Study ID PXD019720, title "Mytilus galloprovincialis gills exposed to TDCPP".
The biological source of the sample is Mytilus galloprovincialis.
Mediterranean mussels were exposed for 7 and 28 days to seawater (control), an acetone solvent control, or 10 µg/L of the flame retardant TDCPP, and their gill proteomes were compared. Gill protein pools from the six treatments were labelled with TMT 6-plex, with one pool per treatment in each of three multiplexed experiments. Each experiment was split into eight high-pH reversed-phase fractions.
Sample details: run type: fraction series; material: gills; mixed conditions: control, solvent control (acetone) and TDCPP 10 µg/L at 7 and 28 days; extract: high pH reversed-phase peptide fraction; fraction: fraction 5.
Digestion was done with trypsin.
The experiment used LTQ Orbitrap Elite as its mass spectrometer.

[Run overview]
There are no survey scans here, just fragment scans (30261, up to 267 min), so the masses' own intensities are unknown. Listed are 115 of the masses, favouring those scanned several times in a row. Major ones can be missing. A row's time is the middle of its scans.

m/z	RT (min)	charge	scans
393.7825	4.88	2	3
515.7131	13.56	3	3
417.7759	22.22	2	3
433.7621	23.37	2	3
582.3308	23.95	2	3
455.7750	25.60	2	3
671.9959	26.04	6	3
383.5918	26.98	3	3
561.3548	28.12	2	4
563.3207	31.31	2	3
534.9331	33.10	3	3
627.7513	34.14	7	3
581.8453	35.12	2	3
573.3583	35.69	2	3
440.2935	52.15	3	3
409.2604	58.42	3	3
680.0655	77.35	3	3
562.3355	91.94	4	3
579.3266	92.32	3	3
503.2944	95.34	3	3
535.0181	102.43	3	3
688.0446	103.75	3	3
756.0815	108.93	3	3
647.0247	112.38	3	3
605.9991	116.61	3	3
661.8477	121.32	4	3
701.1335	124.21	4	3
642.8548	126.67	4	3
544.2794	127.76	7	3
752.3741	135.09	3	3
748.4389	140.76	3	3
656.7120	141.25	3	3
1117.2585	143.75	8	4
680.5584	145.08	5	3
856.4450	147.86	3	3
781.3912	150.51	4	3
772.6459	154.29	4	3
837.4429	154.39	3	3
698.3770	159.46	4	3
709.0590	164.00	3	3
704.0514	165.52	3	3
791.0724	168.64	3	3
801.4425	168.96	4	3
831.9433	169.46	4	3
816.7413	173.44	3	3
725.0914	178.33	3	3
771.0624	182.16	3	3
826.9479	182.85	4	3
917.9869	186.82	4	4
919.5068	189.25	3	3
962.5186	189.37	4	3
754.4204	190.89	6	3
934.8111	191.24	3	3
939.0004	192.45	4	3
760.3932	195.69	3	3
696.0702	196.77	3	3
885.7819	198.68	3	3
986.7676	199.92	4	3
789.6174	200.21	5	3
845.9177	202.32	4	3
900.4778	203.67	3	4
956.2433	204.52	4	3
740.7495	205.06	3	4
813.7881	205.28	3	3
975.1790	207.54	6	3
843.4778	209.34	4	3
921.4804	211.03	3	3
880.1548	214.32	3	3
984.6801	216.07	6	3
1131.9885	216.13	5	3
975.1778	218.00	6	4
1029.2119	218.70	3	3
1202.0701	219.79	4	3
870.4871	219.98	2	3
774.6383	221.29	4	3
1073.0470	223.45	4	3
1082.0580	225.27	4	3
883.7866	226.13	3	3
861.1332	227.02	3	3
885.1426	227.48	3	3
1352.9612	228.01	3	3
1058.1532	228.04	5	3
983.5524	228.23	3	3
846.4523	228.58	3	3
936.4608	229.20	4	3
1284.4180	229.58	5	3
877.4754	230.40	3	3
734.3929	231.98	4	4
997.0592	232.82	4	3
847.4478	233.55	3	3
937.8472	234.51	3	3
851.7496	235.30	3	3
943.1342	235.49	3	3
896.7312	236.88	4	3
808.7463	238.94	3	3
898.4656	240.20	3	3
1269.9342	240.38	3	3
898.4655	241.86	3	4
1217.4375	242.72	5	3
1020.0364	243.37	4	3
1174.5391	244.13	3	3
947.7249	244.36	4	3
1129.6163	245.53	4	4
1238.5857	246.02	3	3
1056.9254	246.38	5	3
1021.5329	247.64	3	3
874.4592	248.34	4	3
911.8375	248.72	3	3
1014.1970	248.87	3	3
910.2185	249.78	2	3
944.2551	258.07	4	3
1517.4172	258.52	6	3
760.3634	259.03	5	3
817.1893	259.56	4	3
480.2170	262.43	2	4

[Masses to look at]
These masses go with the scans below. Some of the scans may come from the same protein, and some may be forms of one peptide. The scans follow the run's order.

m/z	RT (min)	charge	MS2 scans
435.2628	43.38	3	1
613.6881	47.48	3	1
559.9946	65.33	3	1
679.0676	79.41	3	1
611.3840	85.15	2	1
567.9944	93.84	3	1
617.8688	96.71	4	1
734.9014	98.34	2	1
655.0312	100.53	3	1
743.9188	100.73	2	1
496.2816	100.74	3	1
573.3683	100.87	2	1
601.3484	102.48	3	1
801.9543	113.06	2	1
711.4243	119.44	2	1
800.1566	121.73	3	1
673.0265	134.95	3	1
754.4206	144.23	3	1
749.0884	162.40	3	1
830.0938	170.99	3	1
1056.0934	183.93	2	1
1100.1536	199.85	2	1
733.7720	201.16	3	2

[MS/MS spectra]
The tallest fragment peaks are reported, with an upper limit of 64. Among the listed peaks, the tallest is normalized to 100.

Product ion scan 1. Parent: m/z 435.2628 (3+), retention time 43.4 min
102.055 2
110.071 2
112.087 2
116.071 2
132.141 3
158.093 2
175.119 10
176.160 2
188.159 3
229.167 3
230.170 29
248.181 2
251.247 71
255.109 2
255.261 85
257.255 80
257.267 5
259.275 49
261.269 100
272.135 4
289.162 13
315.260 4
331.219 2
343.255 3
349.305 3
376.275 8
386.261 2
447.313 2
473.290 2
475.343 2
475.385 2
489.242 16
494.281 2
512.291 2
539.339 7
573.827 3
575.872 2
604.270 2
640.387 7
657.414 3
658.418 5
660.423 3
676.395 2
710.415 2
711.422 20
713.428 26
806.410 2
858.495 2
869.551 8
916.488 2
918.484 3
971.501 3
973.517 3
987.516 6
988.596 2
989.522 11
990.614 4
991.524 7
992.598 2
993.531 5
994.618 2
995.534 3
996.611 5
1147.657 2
Best candidate: (tmt)-LK(tmt)DAENR
Confidence: 90%
From: Tropomyosin (P91958)
Assignments: Imm-E (102.055); Imm-R-NH3 (112.087); y1-NH3 (158.093); y1 (175.119); cleaved tag (230.170); y2-NH3 (272.135); y2 (289.162); a1 (315.260); b1 (343.255); y4 (489.242); y5 (604.270); b4-NH3 (869.551)

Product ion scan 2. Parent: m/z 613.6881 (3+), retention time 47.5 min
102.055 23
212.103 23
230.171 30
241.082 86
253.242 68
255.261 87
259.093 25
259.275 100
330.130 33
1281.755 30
Best candidate: (ac)-SEAAPNPPK(tmt)K(tmt)SGR
Confidence: 60%
From: Large ribosomal subunit protein eL33 (MGAL_10B075712, A0A8B6D618), if the peptide is right
Assignments: a1 (102.055); cleaved tag (230.171); b2-H2O (241.082); b2 (259.093); b3 (330.130)

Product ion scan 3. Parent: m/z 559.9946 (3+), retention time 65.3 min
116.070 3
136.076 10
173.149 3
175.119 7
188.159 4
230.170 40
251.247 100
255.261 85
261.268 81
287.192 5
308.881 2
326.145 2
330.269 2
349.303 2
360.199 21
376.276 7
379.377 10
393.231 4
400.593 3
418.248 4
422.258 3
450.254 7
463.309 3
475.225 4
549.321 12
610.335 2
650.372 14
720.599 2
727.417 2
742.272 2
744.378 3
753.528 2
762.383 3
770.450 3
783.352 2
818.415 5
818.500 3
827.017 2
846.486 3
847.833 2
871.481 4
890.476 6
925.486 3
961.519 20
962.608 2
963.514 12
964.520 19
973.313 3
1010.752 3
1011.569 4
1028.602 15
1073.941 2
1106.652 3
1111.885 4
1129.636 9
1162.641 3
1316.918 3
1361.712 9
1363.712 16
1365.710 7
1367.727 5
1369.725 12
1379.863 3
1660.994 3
Best candidate: (tmt)-GYVTPVK(tmt)DQGR
Confidence: 99%
From: a variant or close relative of Cathepsin L (MGAL_10B040141, A0A8B6E8W0)
Assignments: Imm-Y (136.076); y1 (175.119); cleaved tag (230.170); b1 (287.192); y3 (360.199); a2 (422.258); b2 (450.254); y4 (475.225); b3 (549.321); b4 (650.372); a6 (818.500); b6 (846.486); y7-NH3 (1011.569); y7 (1028.602)

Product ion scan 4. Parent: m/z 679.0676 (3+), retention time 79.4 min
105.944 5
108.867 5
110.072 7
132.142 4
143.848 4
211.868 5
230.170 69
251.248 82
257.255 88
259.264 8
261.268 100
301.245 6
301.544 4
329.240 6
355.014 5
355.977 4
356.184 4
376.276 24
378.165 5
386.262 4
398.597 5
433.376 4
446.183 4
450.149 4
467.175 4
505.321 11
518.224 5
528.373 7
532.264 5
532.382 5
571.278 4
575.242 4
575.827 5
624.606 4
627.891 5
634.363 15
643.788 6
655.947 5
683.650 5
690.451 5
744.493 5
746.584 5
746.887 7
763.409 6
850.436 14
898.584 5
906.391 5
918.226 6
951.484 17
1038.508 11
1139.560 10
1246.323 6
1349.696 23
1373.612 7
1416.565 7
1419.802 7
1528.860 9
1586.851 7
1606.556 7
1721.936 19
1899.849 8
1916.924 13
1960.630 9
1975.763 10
Best candidate: (tmt)-VK(tmt)PLTSTSEEEK(tmt)
Confidence: 99%
From: PID domain-containing protein (MGAL_10B049982, A0A8B6G9Q0)
Assignments: cleaved tag (230.170); a1 (301.245); b1 (329.240); y1 (376.276); y2 (505.321); b8-H2O++ (627.891); y3 (634.363); y4 (763.409); y5 (850.436); y6 (951.484); y7 (1038.508); y8 (1139.560); y10 (1349.696)

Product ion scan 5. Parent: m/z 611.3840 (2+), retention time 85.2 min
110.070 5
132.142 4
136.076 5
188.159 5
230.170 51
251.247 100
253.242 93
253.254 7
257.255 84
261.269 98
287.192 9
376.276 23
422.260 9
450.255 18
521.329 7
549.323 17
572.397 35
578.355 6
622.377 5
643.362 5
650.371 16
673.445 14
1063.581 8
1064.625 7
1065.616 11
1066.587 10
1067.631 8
Against scan 3, the neutral mass is about 456.21 Da lighter. The peaks in common include scan 3's b1, b2, b3 and b4. Shifted by that mass: that scan's y7 to 572.397 (y3 here).
Best candidate: (tmt)-GYVTPVK(tmt)
Confidence: 95%
From: Cathepsin L (MGAL_10B040141, A0A8B6E8W0)
Assignments: Imm-Y (136.076); cleaved tag (230.170); b1 (287.192); y1 (376.276); a2 (422.260); b2 (450.255); a3 (521.329); b3 (549.323); y3 (572.397); a4 (622.377); b4 (650.371); y4 (673.445)

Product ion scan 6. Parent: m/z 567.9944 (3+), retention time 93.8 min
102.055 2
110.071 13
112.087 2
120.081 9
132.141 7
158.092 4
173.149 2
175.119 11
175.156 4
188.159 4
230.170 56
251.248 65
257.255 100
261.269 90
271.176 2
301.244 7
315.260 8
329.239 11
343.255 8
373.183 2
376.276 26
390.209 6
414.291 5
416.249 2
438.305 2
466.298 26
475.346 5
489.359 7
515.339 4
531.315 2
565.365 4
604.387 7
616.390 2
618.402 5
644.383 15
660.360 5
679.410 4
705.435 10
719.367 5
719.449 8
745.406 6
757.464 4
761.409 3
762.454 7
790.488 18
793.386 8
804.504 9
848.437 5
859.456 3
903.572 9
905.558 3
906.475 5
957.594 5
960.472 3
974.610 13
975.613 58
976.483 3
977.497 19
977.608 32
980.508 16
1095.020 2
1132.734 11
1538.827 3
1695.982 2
Best candidate: (tmt)-VHVNFNGTEVK(tmt)
Confidence: 99%
From: Filamin (MGAL_10B000650, A0A8B6DL76)
Assignments: Imm-E (102.055); Imm-H (110.071); Imm-F (120.081); cleaved tag (230.170); a1 (301.244); b1 (329.239); y1 (376.276); a2 (438.305); b2 (466.298); y2 (475.346); b3 (565.365); y3 (604.387); b4 (679.410); y4 (705.435); y5 (762.454); b7-NH3 (980.508)

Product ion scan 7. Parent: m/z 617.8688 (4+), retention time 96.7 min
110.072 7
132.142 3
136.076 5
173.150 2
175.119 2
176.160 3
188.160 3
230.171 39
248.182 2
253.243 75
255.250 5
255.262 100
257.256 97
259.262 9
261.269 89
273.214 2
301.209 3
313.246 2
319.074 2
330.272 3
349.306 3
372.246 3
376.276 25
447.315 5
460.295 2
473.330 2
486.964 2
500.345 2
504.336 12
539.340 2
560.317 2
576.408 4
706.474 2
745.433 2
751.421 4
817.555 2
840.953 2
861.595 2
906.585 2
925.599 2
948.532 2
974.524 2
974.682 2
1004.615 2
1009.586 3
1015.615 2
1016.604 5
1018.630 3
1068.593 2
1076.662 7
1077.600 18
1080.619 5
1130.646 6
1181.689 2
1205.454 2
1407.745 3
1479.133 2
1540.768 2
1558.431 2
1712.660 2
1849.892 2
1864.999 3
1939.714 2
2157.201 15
Best candidate: (tmt)-AK(tmt)IEDDYNSLQK(tmt)K(tmt)
Confidence: 90%
From: Tropomyosin (P91958)
Assignments: Imm-Y (136.076); cleaved tag (230.171); a1 (273.214); b1 (301.209); y1 (376.276); y10-NH3++ (840.953); y3 (861.595); y4 (974.682); b5 (1015.615); b6 (1130.646); b8 (1407.745)

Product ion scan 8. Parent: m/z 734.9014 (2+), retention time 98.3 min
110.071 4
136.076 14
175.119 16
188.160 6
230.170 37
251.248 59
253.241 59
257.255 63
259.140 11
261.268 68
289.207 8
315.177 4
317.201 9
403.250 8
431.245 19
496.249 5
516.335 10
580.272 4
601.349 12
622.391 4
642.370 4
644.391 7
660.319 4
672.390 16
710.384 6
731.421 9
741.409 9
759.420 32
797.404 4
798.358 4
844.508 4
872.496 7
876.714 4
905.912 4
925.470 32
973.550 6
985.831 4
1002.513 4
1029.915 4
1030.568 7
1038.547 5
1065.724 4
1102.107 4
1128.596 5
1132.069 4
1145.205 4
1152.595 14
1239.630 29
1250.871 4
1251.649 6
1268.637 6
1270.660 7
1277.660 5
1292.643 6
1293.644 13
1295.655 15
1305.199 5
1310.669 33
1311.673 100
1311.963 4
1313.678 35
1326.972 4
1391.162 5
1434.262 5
Best candidate: (tmt)-SNIGASITGYTR
Confidence: 99%
From: Cathepsin L (MGAL_10B040141, A0A8B6E8W0)
Assignments: Imm-Y (136.076); y1 (175.119); cleaved tag (230.170); y2-NH3 (259.140); a1 (289.207); b1 (317.201); a2 (403.250); b2 (431.245); y4 (496.249); a3 (516.335); y5-NH3 (580.272); b4 (601.349); a5 (644.391); b5 (672.390); y6 (710.384); a6 (731.421); b6-H2O (741.409); b6 (759.420); y7 (797.404); a7 (844.508); b7 (872.496); y9 (925.470); b8 (973.550); b9 (1030.568); y10 (1038.547); y11 (1152.595); b11-NH3 (1277.660)

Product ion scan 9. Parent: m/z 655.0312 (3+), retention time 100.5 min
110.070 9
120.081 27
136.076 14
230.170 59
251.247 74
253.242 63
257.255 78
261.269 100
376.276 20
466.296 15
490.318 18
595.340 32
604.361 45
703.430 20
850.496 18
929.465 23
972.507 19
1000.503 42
Best candidate: (tmt)-VHEYGGGAIFVNNK(tmt)
Confidence: 99%
From: Peptidase S9 prolyl oligopeptidase catalytic domain-containing protein (MGAL_10B015436, A0A8B6CXK1)
Assignments: Imm-H (110.070); Imm-F (120.081); Imm-Y (136.076); cleaved tag (230.170); y1 (376.276); b2 (466.296); y2 (490.318); b3 (595.340); y3 (604.361); y4 (703.430); y5 (850.496); b7 (929.465); a8 (972.507); b8 (1000.503)

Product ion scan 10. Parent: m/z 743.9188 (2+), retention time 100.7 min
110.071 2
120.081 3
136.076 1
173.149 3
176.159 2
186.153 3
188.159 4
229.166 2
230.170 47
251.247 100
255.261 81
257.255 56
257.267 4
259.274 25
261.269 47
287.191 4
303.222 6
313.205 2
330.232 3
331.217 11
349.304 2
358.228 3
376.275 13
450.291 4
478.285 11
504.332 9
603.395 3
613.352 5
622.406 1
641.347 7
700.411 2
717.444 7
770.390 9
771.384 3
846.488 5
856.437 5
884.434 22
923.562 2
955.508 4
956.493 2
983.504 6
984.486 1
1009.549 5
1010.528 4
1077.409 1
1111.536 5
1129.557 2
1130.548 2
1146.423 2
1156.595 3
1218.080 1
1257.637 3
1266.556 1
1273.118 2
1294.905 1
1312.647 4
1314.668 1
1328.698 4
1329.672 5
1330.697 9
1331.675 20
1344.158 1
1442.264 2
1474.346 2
Best candidate: (tmt)-TFYENVQK(tmt)
Confidence: 99%
From: Prostaglandin-H2 D-isomerase / glutathione transferase (MGAL_10B084546, A0A8B6DUI6)
Assignments: Imm-F (120.081); Imm-Y (136.076); cleaved tag (230.170); a1 (303.222); b1 (331.217); y1 (376.275); a2 (450.291); b2 (478.285); y2 (504.332); a3 (613.352); b3 (641.347); y4-NH3 (700.411); y4 (717.444); b4 (770.390); y5 (846.488); a5 (856.437); b5 (884.434); a6 (955.508); b6 (983.504); y6 (1009.549)

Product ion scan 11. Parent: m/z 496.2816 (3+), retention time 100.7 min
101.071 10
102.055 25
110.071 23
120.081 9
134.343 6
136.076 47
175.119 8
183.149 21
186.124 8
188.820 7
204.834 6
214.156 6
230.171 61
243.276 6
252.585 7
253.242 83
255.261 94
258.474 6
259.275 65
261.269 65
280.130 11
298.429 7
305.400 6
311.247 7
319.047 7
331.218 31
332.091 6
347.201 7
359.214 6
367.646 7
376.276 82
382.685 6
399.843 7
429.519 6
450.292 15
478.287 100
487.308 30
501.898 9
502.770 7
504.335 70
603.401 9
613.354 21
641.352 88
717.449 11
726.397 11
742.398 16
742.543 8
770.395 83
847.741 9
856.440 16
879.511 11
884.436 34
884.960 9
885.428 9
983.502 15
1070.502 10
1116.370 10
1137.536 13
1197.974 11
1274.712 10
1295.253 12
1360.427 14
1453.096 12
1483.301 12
The same neutral mass as scan 10, at another charge and at about the same time. The peaks in common include that scan's b2, b3, b4, b5, b6, y1, y2 and y4.
Best candidate: (tmt)-TFYENVQK(tmt)
Confidence: 99%
From: Prostaglandin-H2 D-isomerase / glutathione transferase (MGAL_10B084546, A0A8B6DUI6)
Assignments: Imm-Q (101.071); Imm-E (102.055); Imm-F (120.081); Imm-Y (136.076); cleaved tag (230.171); b1 (331.218); y1 (376.276); a2 (450.292); b2 (478.287); y2-NH3 (487.308); y2 (504.335); y3 (603.401); a3 (613.354); b3 (641.352); y4 (717.449); a4 (742.398); b4 (770.395); a5 (856.440); b5 (884.436); b6 (983.502)

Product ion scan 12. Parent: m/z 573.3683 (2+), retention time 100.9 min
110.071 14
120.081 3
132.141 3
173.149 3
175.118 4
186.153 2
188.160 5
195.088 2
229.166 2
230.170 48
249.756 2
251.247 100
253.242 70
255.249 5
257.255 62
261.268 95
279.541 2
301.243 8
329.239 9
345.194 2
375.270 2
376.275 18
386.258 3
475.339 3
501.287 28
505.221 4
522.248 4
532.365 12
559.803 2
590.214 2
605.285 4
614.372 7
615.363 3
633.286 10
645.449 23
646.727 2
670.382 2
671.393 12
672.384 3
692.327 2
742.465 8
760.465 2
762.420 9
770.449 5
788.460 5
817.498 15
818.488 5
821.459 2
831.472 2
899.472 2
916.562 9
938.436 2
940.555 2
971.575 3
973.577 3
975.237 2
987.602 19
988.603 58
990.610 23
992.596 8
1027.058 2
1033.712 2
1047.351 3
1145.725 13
Best candidate: (tmt)-VGDLGVK(tmt)
Confidence: 99%
From: Filamin (MGAL_10B000650, A0A8B6DL76)
Assignments: cleaved tag (230.170); a1 (301.243); b1 (329.239); y1 (376.275); b2 (386.258); y2 (475.339); b3 (501.287); y3 (532.365); b4 (614.372); y4 (645.449); b5 (671.393); y5-H2O (742.465); y6 (817.498); p (1145.725)

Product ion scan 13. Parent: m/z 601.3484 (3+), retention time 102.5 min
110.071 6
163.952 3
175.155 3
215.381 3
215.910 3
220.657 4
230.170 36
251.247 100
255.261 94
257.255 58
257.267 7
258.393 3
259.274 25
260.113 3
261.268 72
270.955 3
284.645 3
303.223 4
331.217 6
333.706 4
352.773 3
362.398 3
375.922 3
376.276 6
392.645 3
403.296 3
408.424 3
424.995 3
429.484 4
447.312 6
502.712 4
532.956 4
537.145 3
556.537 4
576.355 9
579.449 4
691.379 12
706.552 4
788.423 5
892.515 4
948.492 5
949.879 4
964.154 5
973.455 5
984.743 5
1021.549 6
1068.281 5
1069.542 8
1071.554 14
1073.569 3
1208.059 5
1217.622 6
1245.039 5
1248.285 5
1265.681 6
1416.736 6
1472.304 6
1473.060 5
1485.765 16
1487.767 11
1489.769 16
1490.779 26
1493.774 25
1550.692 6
Best candidate: (tmt)-TFFEK(tmt)DEAK(tmt)
Confidence: 75%
From: Prostaglandin-H2 D-isomerase / glutathione transferase (MGAL_10B084546, A0A8B6DUI6), if the peptide is right
Assignments: cleaved tag (230.170); a1 (303.223); b1 (331.217); y1 (376.276); y2 (447.312); y3 (576.355); y4 (691.379)

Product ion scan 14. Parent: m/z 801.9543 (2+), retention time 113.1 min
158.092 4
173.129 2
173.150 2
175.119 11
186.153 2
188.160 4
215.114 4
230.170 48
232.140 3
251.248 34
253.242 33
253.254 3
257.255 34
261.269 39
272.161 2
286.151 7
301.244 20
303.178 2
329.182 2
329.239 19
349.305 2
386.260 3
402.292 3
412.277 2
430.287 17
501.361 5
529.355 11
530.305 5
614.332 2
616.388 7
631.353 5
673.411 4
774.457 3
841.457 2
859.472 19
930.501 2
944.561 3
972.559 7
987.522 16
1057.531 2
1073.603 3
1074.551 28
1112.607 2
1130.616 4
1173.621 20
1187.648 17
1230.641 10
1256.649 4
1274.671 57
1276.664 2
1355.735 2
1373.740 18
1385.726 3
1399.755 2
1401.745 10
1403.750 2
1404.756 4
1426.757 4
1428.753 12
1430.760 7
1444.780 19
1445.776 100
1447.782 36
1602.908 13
Best candidate: (tmt)-VTVSGEGLTGGIAGR
Confidence: 99%
From: Filamin (MGAL_10B000650, A0A8B6DL76)
Assignments: y1-NH3 (158.092); y1 (175.119); y2-NH3 (215.114); cleaved tag (230.170); y2 (232.140); int. GLT (272.161); y3-NH3 (286.151); a1 (301.244); y3 (303.178); int. GLTG (329.182); b1 (329.239); a2 (402.292); b2-H2O (412.277); b2 (430.287); a3 (501.361); b3 (529.355); y6 (530.305); y7-NH3 (614.332); b4 (616.388); y7 (631.353); b5 (673.411); b7-H2O (841.457); b7 (859.472); y10 (930.501); a8 (944.561); b8 (972.559); y11 (987.522); y12-NH3 (1057.531); b9 (1073.603); y12 (1074.551); b10-H2O (1112.607); b10 (1130.616); y13 (1173.621); b11 (1187.648); y14-H2O (1256.649); y14 (1274.671); p (1602.908)

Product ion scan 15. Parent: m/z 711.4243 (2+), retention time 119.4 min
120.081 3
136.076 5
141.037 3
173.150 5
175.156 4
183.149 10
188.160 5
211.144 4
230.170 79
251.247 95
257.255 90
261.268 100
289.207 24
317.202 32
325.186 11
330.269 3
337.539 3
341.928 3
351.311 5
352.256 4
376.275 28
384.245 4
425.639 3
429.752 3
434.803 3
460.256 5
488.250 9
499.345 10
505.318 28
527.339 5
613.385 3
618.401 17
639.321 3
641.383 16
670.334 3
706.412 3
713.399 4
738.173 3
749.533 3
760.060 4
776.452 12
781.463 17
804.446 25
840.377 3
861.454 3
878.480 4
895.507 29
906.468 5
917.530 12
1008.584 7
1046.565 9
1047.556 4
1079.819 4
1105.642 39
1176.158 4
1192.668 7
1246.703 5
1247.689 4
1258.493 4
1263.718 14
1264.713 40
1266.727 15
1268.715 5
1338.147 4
Best candidate: (tmt)-SPINYIEK(tmt)
Confidence: 99%
From: Peptidase S9 prolyl oligopeptidase catalytic domain-containing protein (MGAL_10B015436, A0A8B6CXK1)
Assignments: Imm-Y (136.076); cleaved tag (230.170); a1 (289.207); b1 (317.202); int. PIN (325.186); y1 (376.275); int. PINY (488.250); a3 (499.345); y2 (505.318); b3 (527.339); a4 (613.385); y3 (618.401); b4 (641.383); a5 (776.452); y4 (781.463); b5 (804.446); y5-NH3 (878.480); y5 (895.507); b6 (917.530); y6 (1008.584); b7 (1046.565); y7 (1105.642)

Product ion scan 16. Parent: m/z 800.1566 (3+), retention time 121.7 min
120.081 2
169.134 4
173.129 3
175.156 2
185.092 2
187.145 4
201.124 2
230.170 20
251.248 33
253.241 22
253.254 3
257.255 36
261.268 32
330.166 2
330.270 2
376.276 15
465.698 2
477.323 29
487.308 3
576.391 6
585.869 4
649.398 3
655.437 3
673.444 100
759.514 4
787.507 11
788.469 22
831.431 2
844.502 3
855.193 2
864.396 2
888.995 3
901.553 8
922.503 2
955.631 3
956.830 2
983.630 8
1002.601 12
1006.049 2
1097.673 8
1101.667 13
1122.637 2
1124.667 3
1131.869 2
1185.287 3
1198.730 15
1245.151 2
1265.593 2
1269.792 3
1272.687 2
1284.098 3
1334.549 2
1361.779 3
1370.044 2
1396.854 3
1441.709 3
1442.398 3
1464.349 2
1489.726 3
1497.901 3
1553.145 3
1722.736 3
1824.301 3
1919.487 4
Best candidate: (tmt)-AK(tmt)EPVNTVVTIDPVTK(tmt)
Confidence: 99%
From: Peptidase S9 prolyl oligopeptidase catalytic domain-containing protein (MGAL_10B015436, A0A8B6CXK1)
Assignments: int. TV-CO (173.129); int. TV (201.124); cleaved tag (230.170); int. TID (330.166); y1 (376.276); y2 (477.323); int. K(tmt)E (487.308); y3 (576.391); b8++ (649.398); y4-H2O (655.437); y4 (673.444); a3 (759.514); b3 (787.507); y5 (788.469); y6 (901.553); a5 (955.631); b5 (983.630); y7 (1002.601); b6 (1097.673); y8 (1101.667); b9 (1396.854); b10 (1497.901)

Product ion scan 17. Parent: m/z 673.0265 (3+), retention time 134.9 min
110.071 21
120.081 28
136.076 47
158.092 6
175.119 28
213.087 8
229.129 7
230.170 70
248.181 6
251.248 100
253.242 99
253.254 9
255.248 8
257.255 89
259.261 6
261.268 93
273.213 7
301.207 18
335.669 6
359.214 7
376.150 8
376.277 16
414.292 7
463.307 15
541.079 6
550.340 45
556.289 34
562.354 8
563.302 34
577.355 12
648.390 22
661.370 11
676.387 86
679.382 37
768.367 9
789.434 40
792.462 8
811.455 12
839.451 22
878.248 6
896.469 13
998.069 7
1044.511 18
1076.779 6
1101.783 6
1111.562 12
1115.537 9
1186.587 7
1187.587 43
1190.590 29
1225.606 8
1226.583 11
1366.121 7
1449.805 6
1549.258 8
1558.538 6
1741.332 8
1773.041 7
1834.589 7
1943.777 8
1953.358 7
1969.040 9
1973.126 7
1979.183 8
Best candidate: (tmt)-EFGLYGTNNLESSK(tmt)
Confidence: 99%
From: Prostaglandin-H2 D-isomerase / glutathione transferase (MGAL_10B084546, A0A8B6DUI6)
Assignments: Imm-F (120.081); Imm-Y (136.076); cleaved tag (230.170); b1 (359.214); y1 (376.277); y2 (463.307); y3 (550.340); b3 (563.302); a4 (648.390); y4-H2O (661.370); b4 (676.387); y4 (679.382); y5 (792.462); a5 (811.455); b5 (839.451); b6 (896.469); b8 (1111.562); b9 (1225.606)

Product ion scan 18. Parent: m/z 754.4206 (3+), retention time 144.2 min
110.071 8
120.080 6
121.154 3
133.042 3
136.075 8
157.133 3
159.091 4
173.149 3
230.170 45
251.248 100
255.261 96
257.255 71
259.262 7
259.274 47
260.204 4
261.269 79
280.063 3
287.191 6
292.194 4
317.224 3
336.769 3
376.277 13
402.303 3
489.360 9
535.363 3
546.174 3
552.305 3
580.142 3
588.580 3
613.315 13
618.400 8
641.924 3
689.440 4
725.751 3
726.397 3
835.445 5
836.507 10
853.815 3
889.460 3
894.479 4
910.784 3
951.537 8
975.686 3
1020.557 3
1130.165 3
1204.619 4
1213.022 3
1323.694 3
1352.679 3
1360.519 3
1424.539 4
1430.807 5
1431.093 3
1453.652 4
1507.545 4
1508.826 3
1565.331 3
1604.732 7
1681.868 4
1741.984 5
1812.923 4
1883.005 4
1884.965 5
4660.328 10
Best candidate: (tmt)-GM(ox)GADLYK(tmt)DFAEIK(tmt)
Confidence: 90%
From: Prostaglandin-H2 D-isomerase / glutathione transferase (MGAL_10B084546, A0A8B6DUI6)
Assignments: Imm-F (120.080); Imm-Y (136.075); cleaved tag (230.170); b1 (287.191); y1 (376.277); y2 (489.360); b5-CH4SO (613.315); y3 (618.400); y4 (689.440); b6-CH4SO (726.397); y5 (836.507); b7-CH4SO (889.460); y6 (951.537)

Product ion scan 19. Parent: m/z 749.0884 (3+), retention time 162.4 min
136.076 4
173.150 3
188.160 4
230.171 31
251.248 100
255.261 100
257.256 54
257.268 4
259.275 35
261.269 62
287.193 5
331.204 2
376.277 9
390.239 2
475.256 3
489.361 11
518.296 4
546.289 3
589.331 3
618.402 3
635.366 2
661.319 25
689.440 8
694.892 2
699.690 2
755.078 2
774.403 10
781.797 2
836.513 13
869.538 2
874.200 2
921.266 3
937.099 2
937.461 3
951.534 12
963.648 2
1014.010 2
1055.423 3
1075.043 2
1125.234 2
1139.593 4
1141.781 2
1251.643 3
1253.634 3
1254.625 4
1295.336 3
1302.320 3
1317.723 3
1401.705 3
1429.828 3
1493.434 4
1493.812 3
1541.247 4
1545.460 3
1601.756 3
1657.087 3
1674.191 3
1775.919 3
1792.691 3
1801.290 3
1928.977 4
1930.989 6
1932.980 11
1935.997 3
Compared with scan 18, this peptide measures about 16.00 Da lighter. The peaks in common include that scan's b1, y1, y2, y3, y4, y5 and y6.
Best candidate: (tmt)-GMGADLYK(tmt)DFAEIK(tmt)
Confidence: 99%
From: Prostaglandin-H2 D-isomerase / glutathione transferase (MGAL_10B084546, A0A8B6DUI6)
Assignments: Imm-Y (136.076); cleaved tag (230.171); b1 (287.193); y1 (376.277); a2 (390.239); b3 (475.256); y2 (489.361); a4 (518.296); b4 (546.289); y3 (618.402); b5 (661.319); y4 (689.440); b6 (774.403); y5 (836.513); b7 (937.461); y6 (951.534)

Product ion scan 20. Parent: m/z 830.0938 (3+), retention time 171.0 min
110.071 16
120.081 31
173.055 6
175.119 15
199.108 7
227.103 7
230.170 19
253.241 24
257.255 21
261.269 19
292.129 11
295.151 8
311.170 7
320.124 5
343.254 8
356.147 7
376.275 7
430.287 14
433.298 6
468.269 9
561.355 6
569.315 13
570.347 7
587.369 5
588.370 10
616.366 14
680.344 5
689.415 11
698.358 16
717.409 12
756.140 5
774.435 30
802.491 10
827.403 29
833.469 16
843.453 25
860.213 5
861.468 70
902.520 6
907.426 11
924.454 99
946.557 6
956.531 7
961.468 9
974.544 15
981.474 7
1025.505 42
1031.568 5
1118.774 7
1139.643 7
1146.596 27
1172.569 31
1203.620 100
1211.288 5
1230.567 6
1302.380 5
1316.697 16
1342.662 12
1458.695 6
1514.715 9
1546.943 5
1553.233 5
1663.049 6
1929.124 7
Best candidate: (tmt)-LSWTGSIGDGLFTPEETGVHR
Confidence: 99%
From: Filamin (MGAL_10B000650, A0A8B6DL76)
Assignments: Imm-H (110.071); Imm-F (120.081); int. GD (173.055); y1 (175.119); int. TP (199.108); int. PE (227.103); cleaved tag (230.170); y2-NH3 (295.151); b1 (343.254); int. PEE (356.147); b2 (430.287); y4 (468.269); y5 (569.315); a3 (588.370); b3 (616.366); y6-H2O (680.344); a4 (689.415); y6 (698.358); b4 (717.409); b5 (774.435); y7 (827.403); a6 (833.469); b6-H2O (843.453); b6 (861.468); y8-NH3 (907.426); y8 (924.454); a7 (946.557); b7-H2O (956.531); b7 (974.544); y9 (1025.505); b8 (1031.568); b9 (1146.596); y10 (1172.569); b10 (1203.620); b11 (1316.697); y12 (1342.662); y14 (1514.715)

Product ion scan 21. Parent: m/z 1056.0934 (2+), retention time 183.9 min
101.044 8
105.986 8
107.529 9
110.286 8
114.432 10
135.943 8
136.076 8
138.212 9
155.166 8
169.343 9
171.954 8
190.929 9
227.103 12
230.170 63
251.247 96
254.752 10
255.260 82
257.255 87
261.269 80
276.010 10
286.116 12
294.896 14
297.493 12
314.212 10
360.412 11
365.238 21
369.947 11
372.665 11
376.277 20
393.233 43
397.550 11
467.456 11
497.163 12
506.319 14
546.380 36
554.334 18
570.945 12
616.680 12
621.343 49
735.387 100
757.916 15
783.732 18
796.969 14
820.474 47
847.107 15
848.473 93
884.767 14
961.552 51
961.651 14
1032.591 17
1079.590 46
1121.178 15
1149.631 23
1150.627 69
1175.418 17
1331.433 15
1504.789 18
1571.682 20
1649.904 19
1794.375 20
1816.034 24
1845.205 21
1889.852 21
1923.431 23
Best candidate: (tmt)-YLDNLIAPYTGDGIK(tmt)
Confidence: 99%
From: Peptidase S9 prolyl oligopeptidase catalytic domain-containing protein (MGAL_10B015436, A0A8B6CXK1)
Assignments: Imm-Y (136.076); cleaved tag (230.170); a1 (365.238); y1 (376.277); b1 (393.233); b2 (506.319); y3 (546.380); b3 (621.343); b4 (735.387); a5 (820.474); b5 (848.473); b6 (961.552); b7 (1032.591); y8 (1079.590); y9 (1150.627)

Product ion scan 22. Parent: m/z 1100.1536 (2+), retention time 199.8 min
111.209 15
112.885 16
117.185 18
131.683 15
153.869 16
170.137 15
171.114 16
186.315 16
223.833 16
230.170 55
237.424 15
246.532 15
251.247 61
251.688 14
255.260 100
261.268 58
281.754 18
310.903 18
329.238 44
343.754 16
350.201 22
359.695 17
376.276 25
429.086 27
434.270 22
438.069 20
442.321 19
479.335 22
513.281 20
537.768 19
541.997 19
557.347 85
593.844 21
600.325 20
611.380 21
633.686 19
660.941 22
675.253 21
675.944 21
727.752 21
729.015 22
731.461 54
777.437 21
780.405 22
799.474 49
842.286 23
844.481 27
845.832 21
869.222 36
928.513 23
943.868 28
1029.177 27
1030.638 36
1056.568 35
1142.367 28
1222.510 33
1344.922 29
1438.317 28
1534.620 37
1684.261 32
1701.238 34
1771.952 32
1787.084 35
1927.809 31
Best candidate: (tmt)-VIDLEEQLTVVGANIK(tmt)
Confidence: 99%
From: Tropomyosin (P91958)
Assignments: cleaved tag (230.170); b1 (329.238); y1 (376.276); b2 (442.321); b3 (557.347); y5 (731.461); b5 (799.474); b6 (928.513); y8 (1030.638); b7 (1056.568)

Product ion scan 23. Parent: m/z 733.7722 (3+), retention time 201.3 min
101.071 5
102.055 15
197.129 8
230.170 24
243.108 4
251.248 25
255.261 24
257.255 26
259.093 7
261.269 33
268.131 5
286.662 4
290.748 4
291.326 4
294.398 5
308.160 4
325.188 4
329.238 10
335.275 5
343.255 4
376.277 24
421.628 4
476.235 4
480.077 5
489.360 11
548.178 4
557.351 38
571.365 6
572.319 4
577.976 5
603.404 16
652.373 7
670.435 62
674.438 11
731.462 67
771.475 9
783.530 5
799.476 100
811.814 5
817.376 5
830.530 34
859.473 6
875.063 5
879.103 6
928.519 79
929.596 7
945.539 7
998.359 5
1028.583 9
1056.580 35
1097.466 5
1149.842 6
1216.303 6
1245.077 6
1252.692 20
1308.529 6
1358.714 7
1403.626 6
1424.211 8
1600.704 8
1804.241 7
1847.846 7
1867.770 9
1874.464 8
Same neutral mass as scan 22, at another charge. Recurring here: scan 22's b1, b3, b5, b6, b7, y1 and y5.
Best candidate: (tmt)-VIDLEEQLTVVGANIK(tmt)
Confidence: 99%
From: Tropomyosin (P91958)
Assignments: Imm-Q (101.071); Imm-E (102.055); cleaved tag (230.170); int. GAN (243.108); int. EE (259.093); b1 (329.238); y1 (376.277); y2 (489.360); b3 (557.351); y3 (603.404); b4 (670.435); y4 (674.438); y5 (731.462); b5 (799.476); y6 (830.530); b6 (928.519); y7 (929.596); a7 (1028.583); b7 (1056.580); b9-H2O (1252.692)

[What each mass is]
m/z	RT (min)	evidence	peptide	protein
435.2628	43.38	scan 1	(tmt)-LK(tmt)DAENR	Tropomyosin (P91958)
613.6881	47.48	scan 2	(ac)-SEAAPNPPK(tmt)K(tmt)SGR (uncertain)	Large ribosomal subunit protein eL33 (A0A8B6D618), if the peptide is right
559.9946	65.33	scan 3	(tmt)-GYVTPVK(tmt)DQGR	a variant or close relative of Cathepsin L (A0A8B6E8W0)
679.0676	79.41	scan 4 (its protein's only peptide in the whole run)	(tmt)-VK(tmt)PLTSTSEEEK(tmt)	PID domain-containing protein (A0A8B6G9Q0) (rests on one peptide)
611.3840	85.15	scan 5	(tmt)-GYVTPVK(tmt)	Cathepsin L (A0A8B6E8W0)
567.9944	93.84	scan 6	(tmt)-VHVNFNGTEVK(tmt)	Filamin (A0A8B6DL76)
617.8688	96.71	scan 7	(tmt)-AK(tmt)IEDDYNSLQK(tmt)K(tmt)	Tropomyosin (P91958)
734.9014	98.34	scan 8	(tmt)-SNIGASITGYTR	Cathepsin L (A0A8B6E8W0)
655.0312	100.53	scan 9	(tmt)-VHEYGGGAIFVNNK(tmt)	Peptidase S9 prolyl oligopeptidase catalytic domain-containing protein (A0A8B6CXK1)
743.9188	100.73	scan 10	(tmt)-TFYENVQK(tmt)	Prostaglandin-H2 D-isomerase / glutathione transferase (A0A8B6DUI6)
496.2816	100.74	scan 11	(tmt)-TFYENVQK(tmt)	Prostaglandin-H2 D-isomerase / glutathione transferase (A0A8B6DUI6)
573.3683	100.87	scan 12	(tmt)-VGDLGVK(tmt)	Filamin (A0A8B6DL76)
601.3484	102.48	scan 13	(tmt)-TFFEK(tmt)DEAK(tmt) (uncertain)	Prostaglandin-H2 D-isomerase / glutathione transferase (A0A8B6DUI6), if the peptide is right
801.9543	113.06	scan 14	(tmt)-VTVSGEGLTGGIAGR	Filamin (A0A8B6DL76)
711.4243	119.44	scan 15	(tmt)-SPINYIEK(tmt)	Peptidase S9 prolyl oligopeptidase catalytic domain-containing protein (A0A8B6CXK1)
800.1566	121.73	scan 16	(tmt)-AK(tmt)EPVNTVVTIDPVTK(tmt)	Peptidase S9 prolyl oligopeptidase catalytic domain-containing protein (A0A8B6CXK1)
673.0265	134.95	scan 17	(tmt)-EFGLYGTNNLESSK(tmt)	Prostaglandin-H2 D-isomerase / glutathione transferase (A0A8B6DUI6)
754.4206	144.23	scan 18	(tmt)-GM(ox)GADLYK(tmt)DFAEIK(tmt)	Prostaglandin-H2 D-isomerase / glutathione transferase (A0A8B6DUI6)
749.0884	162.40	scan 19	(tmt)-GMGADLYK(tmt)DFAEIK(tmt)	Prostaglandin-H2 D-isomerase / glutathione transferase (A0A8B6DUI6)
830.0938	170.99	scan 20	(tmt)-LSWTGSIGDGLFTPEETGVHR	Filamin (A0A8B6DL76)
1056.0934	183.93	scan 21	(tmt)-YLDNLIAPYTGDGIK(tmt)	Peptidase S9 prolyl oligopeptidase catalytic domain-containing protein (A0A8B6CXK1)
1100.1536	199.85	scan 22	(tmt)-VIDLEEQLTVVGANIK(tmt)	Tropomyosin (P91958)
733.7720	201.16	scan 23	(tmt)-VIDLEEQLTVVGANIK(tmt)	Tropomyosin (P91958)

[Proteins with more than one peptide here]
- Scans 1, 7, 22 and 23: 3 peptides of Tropomyosin (P91958). These scans cover residues 37-49, 190-205 and 232-238 of its 284 residues.
- Scans 3, 5 and 8: 3 peptides of Cathepsin L (MGAL_10B040141, A0A8B6E8W0) or of its close relatives.
- Scans 6, 12, 14 and 20: 4 peptides of Filamin (MGAL_10B000650, A0A8B6DL76). These scans cover residues 391-411, 591-601, 1576-1582 and 1835-1849 of its 2050 residues.
- Scans 9, 15, 16 and 21: 4 peptides of Peptidase S9 prolyl oligopeptidase catalytic domain-containing protein (MGAL_10B015436, A0A8B6CXK1). These scans cover residues 112-125, 186-201, 575-589 and 595-602 of its 687 residues.
- Scans 10, 11, 17, 18 and 19: 3 peptides of Prostaglandin-H2 D-isomerase / glutathione transferase (MGAL_10B084546, A0A8B6DUI6). These scans cover residues 76-89 and 171-192 of its 208 residues. Scan 13 may belong here too.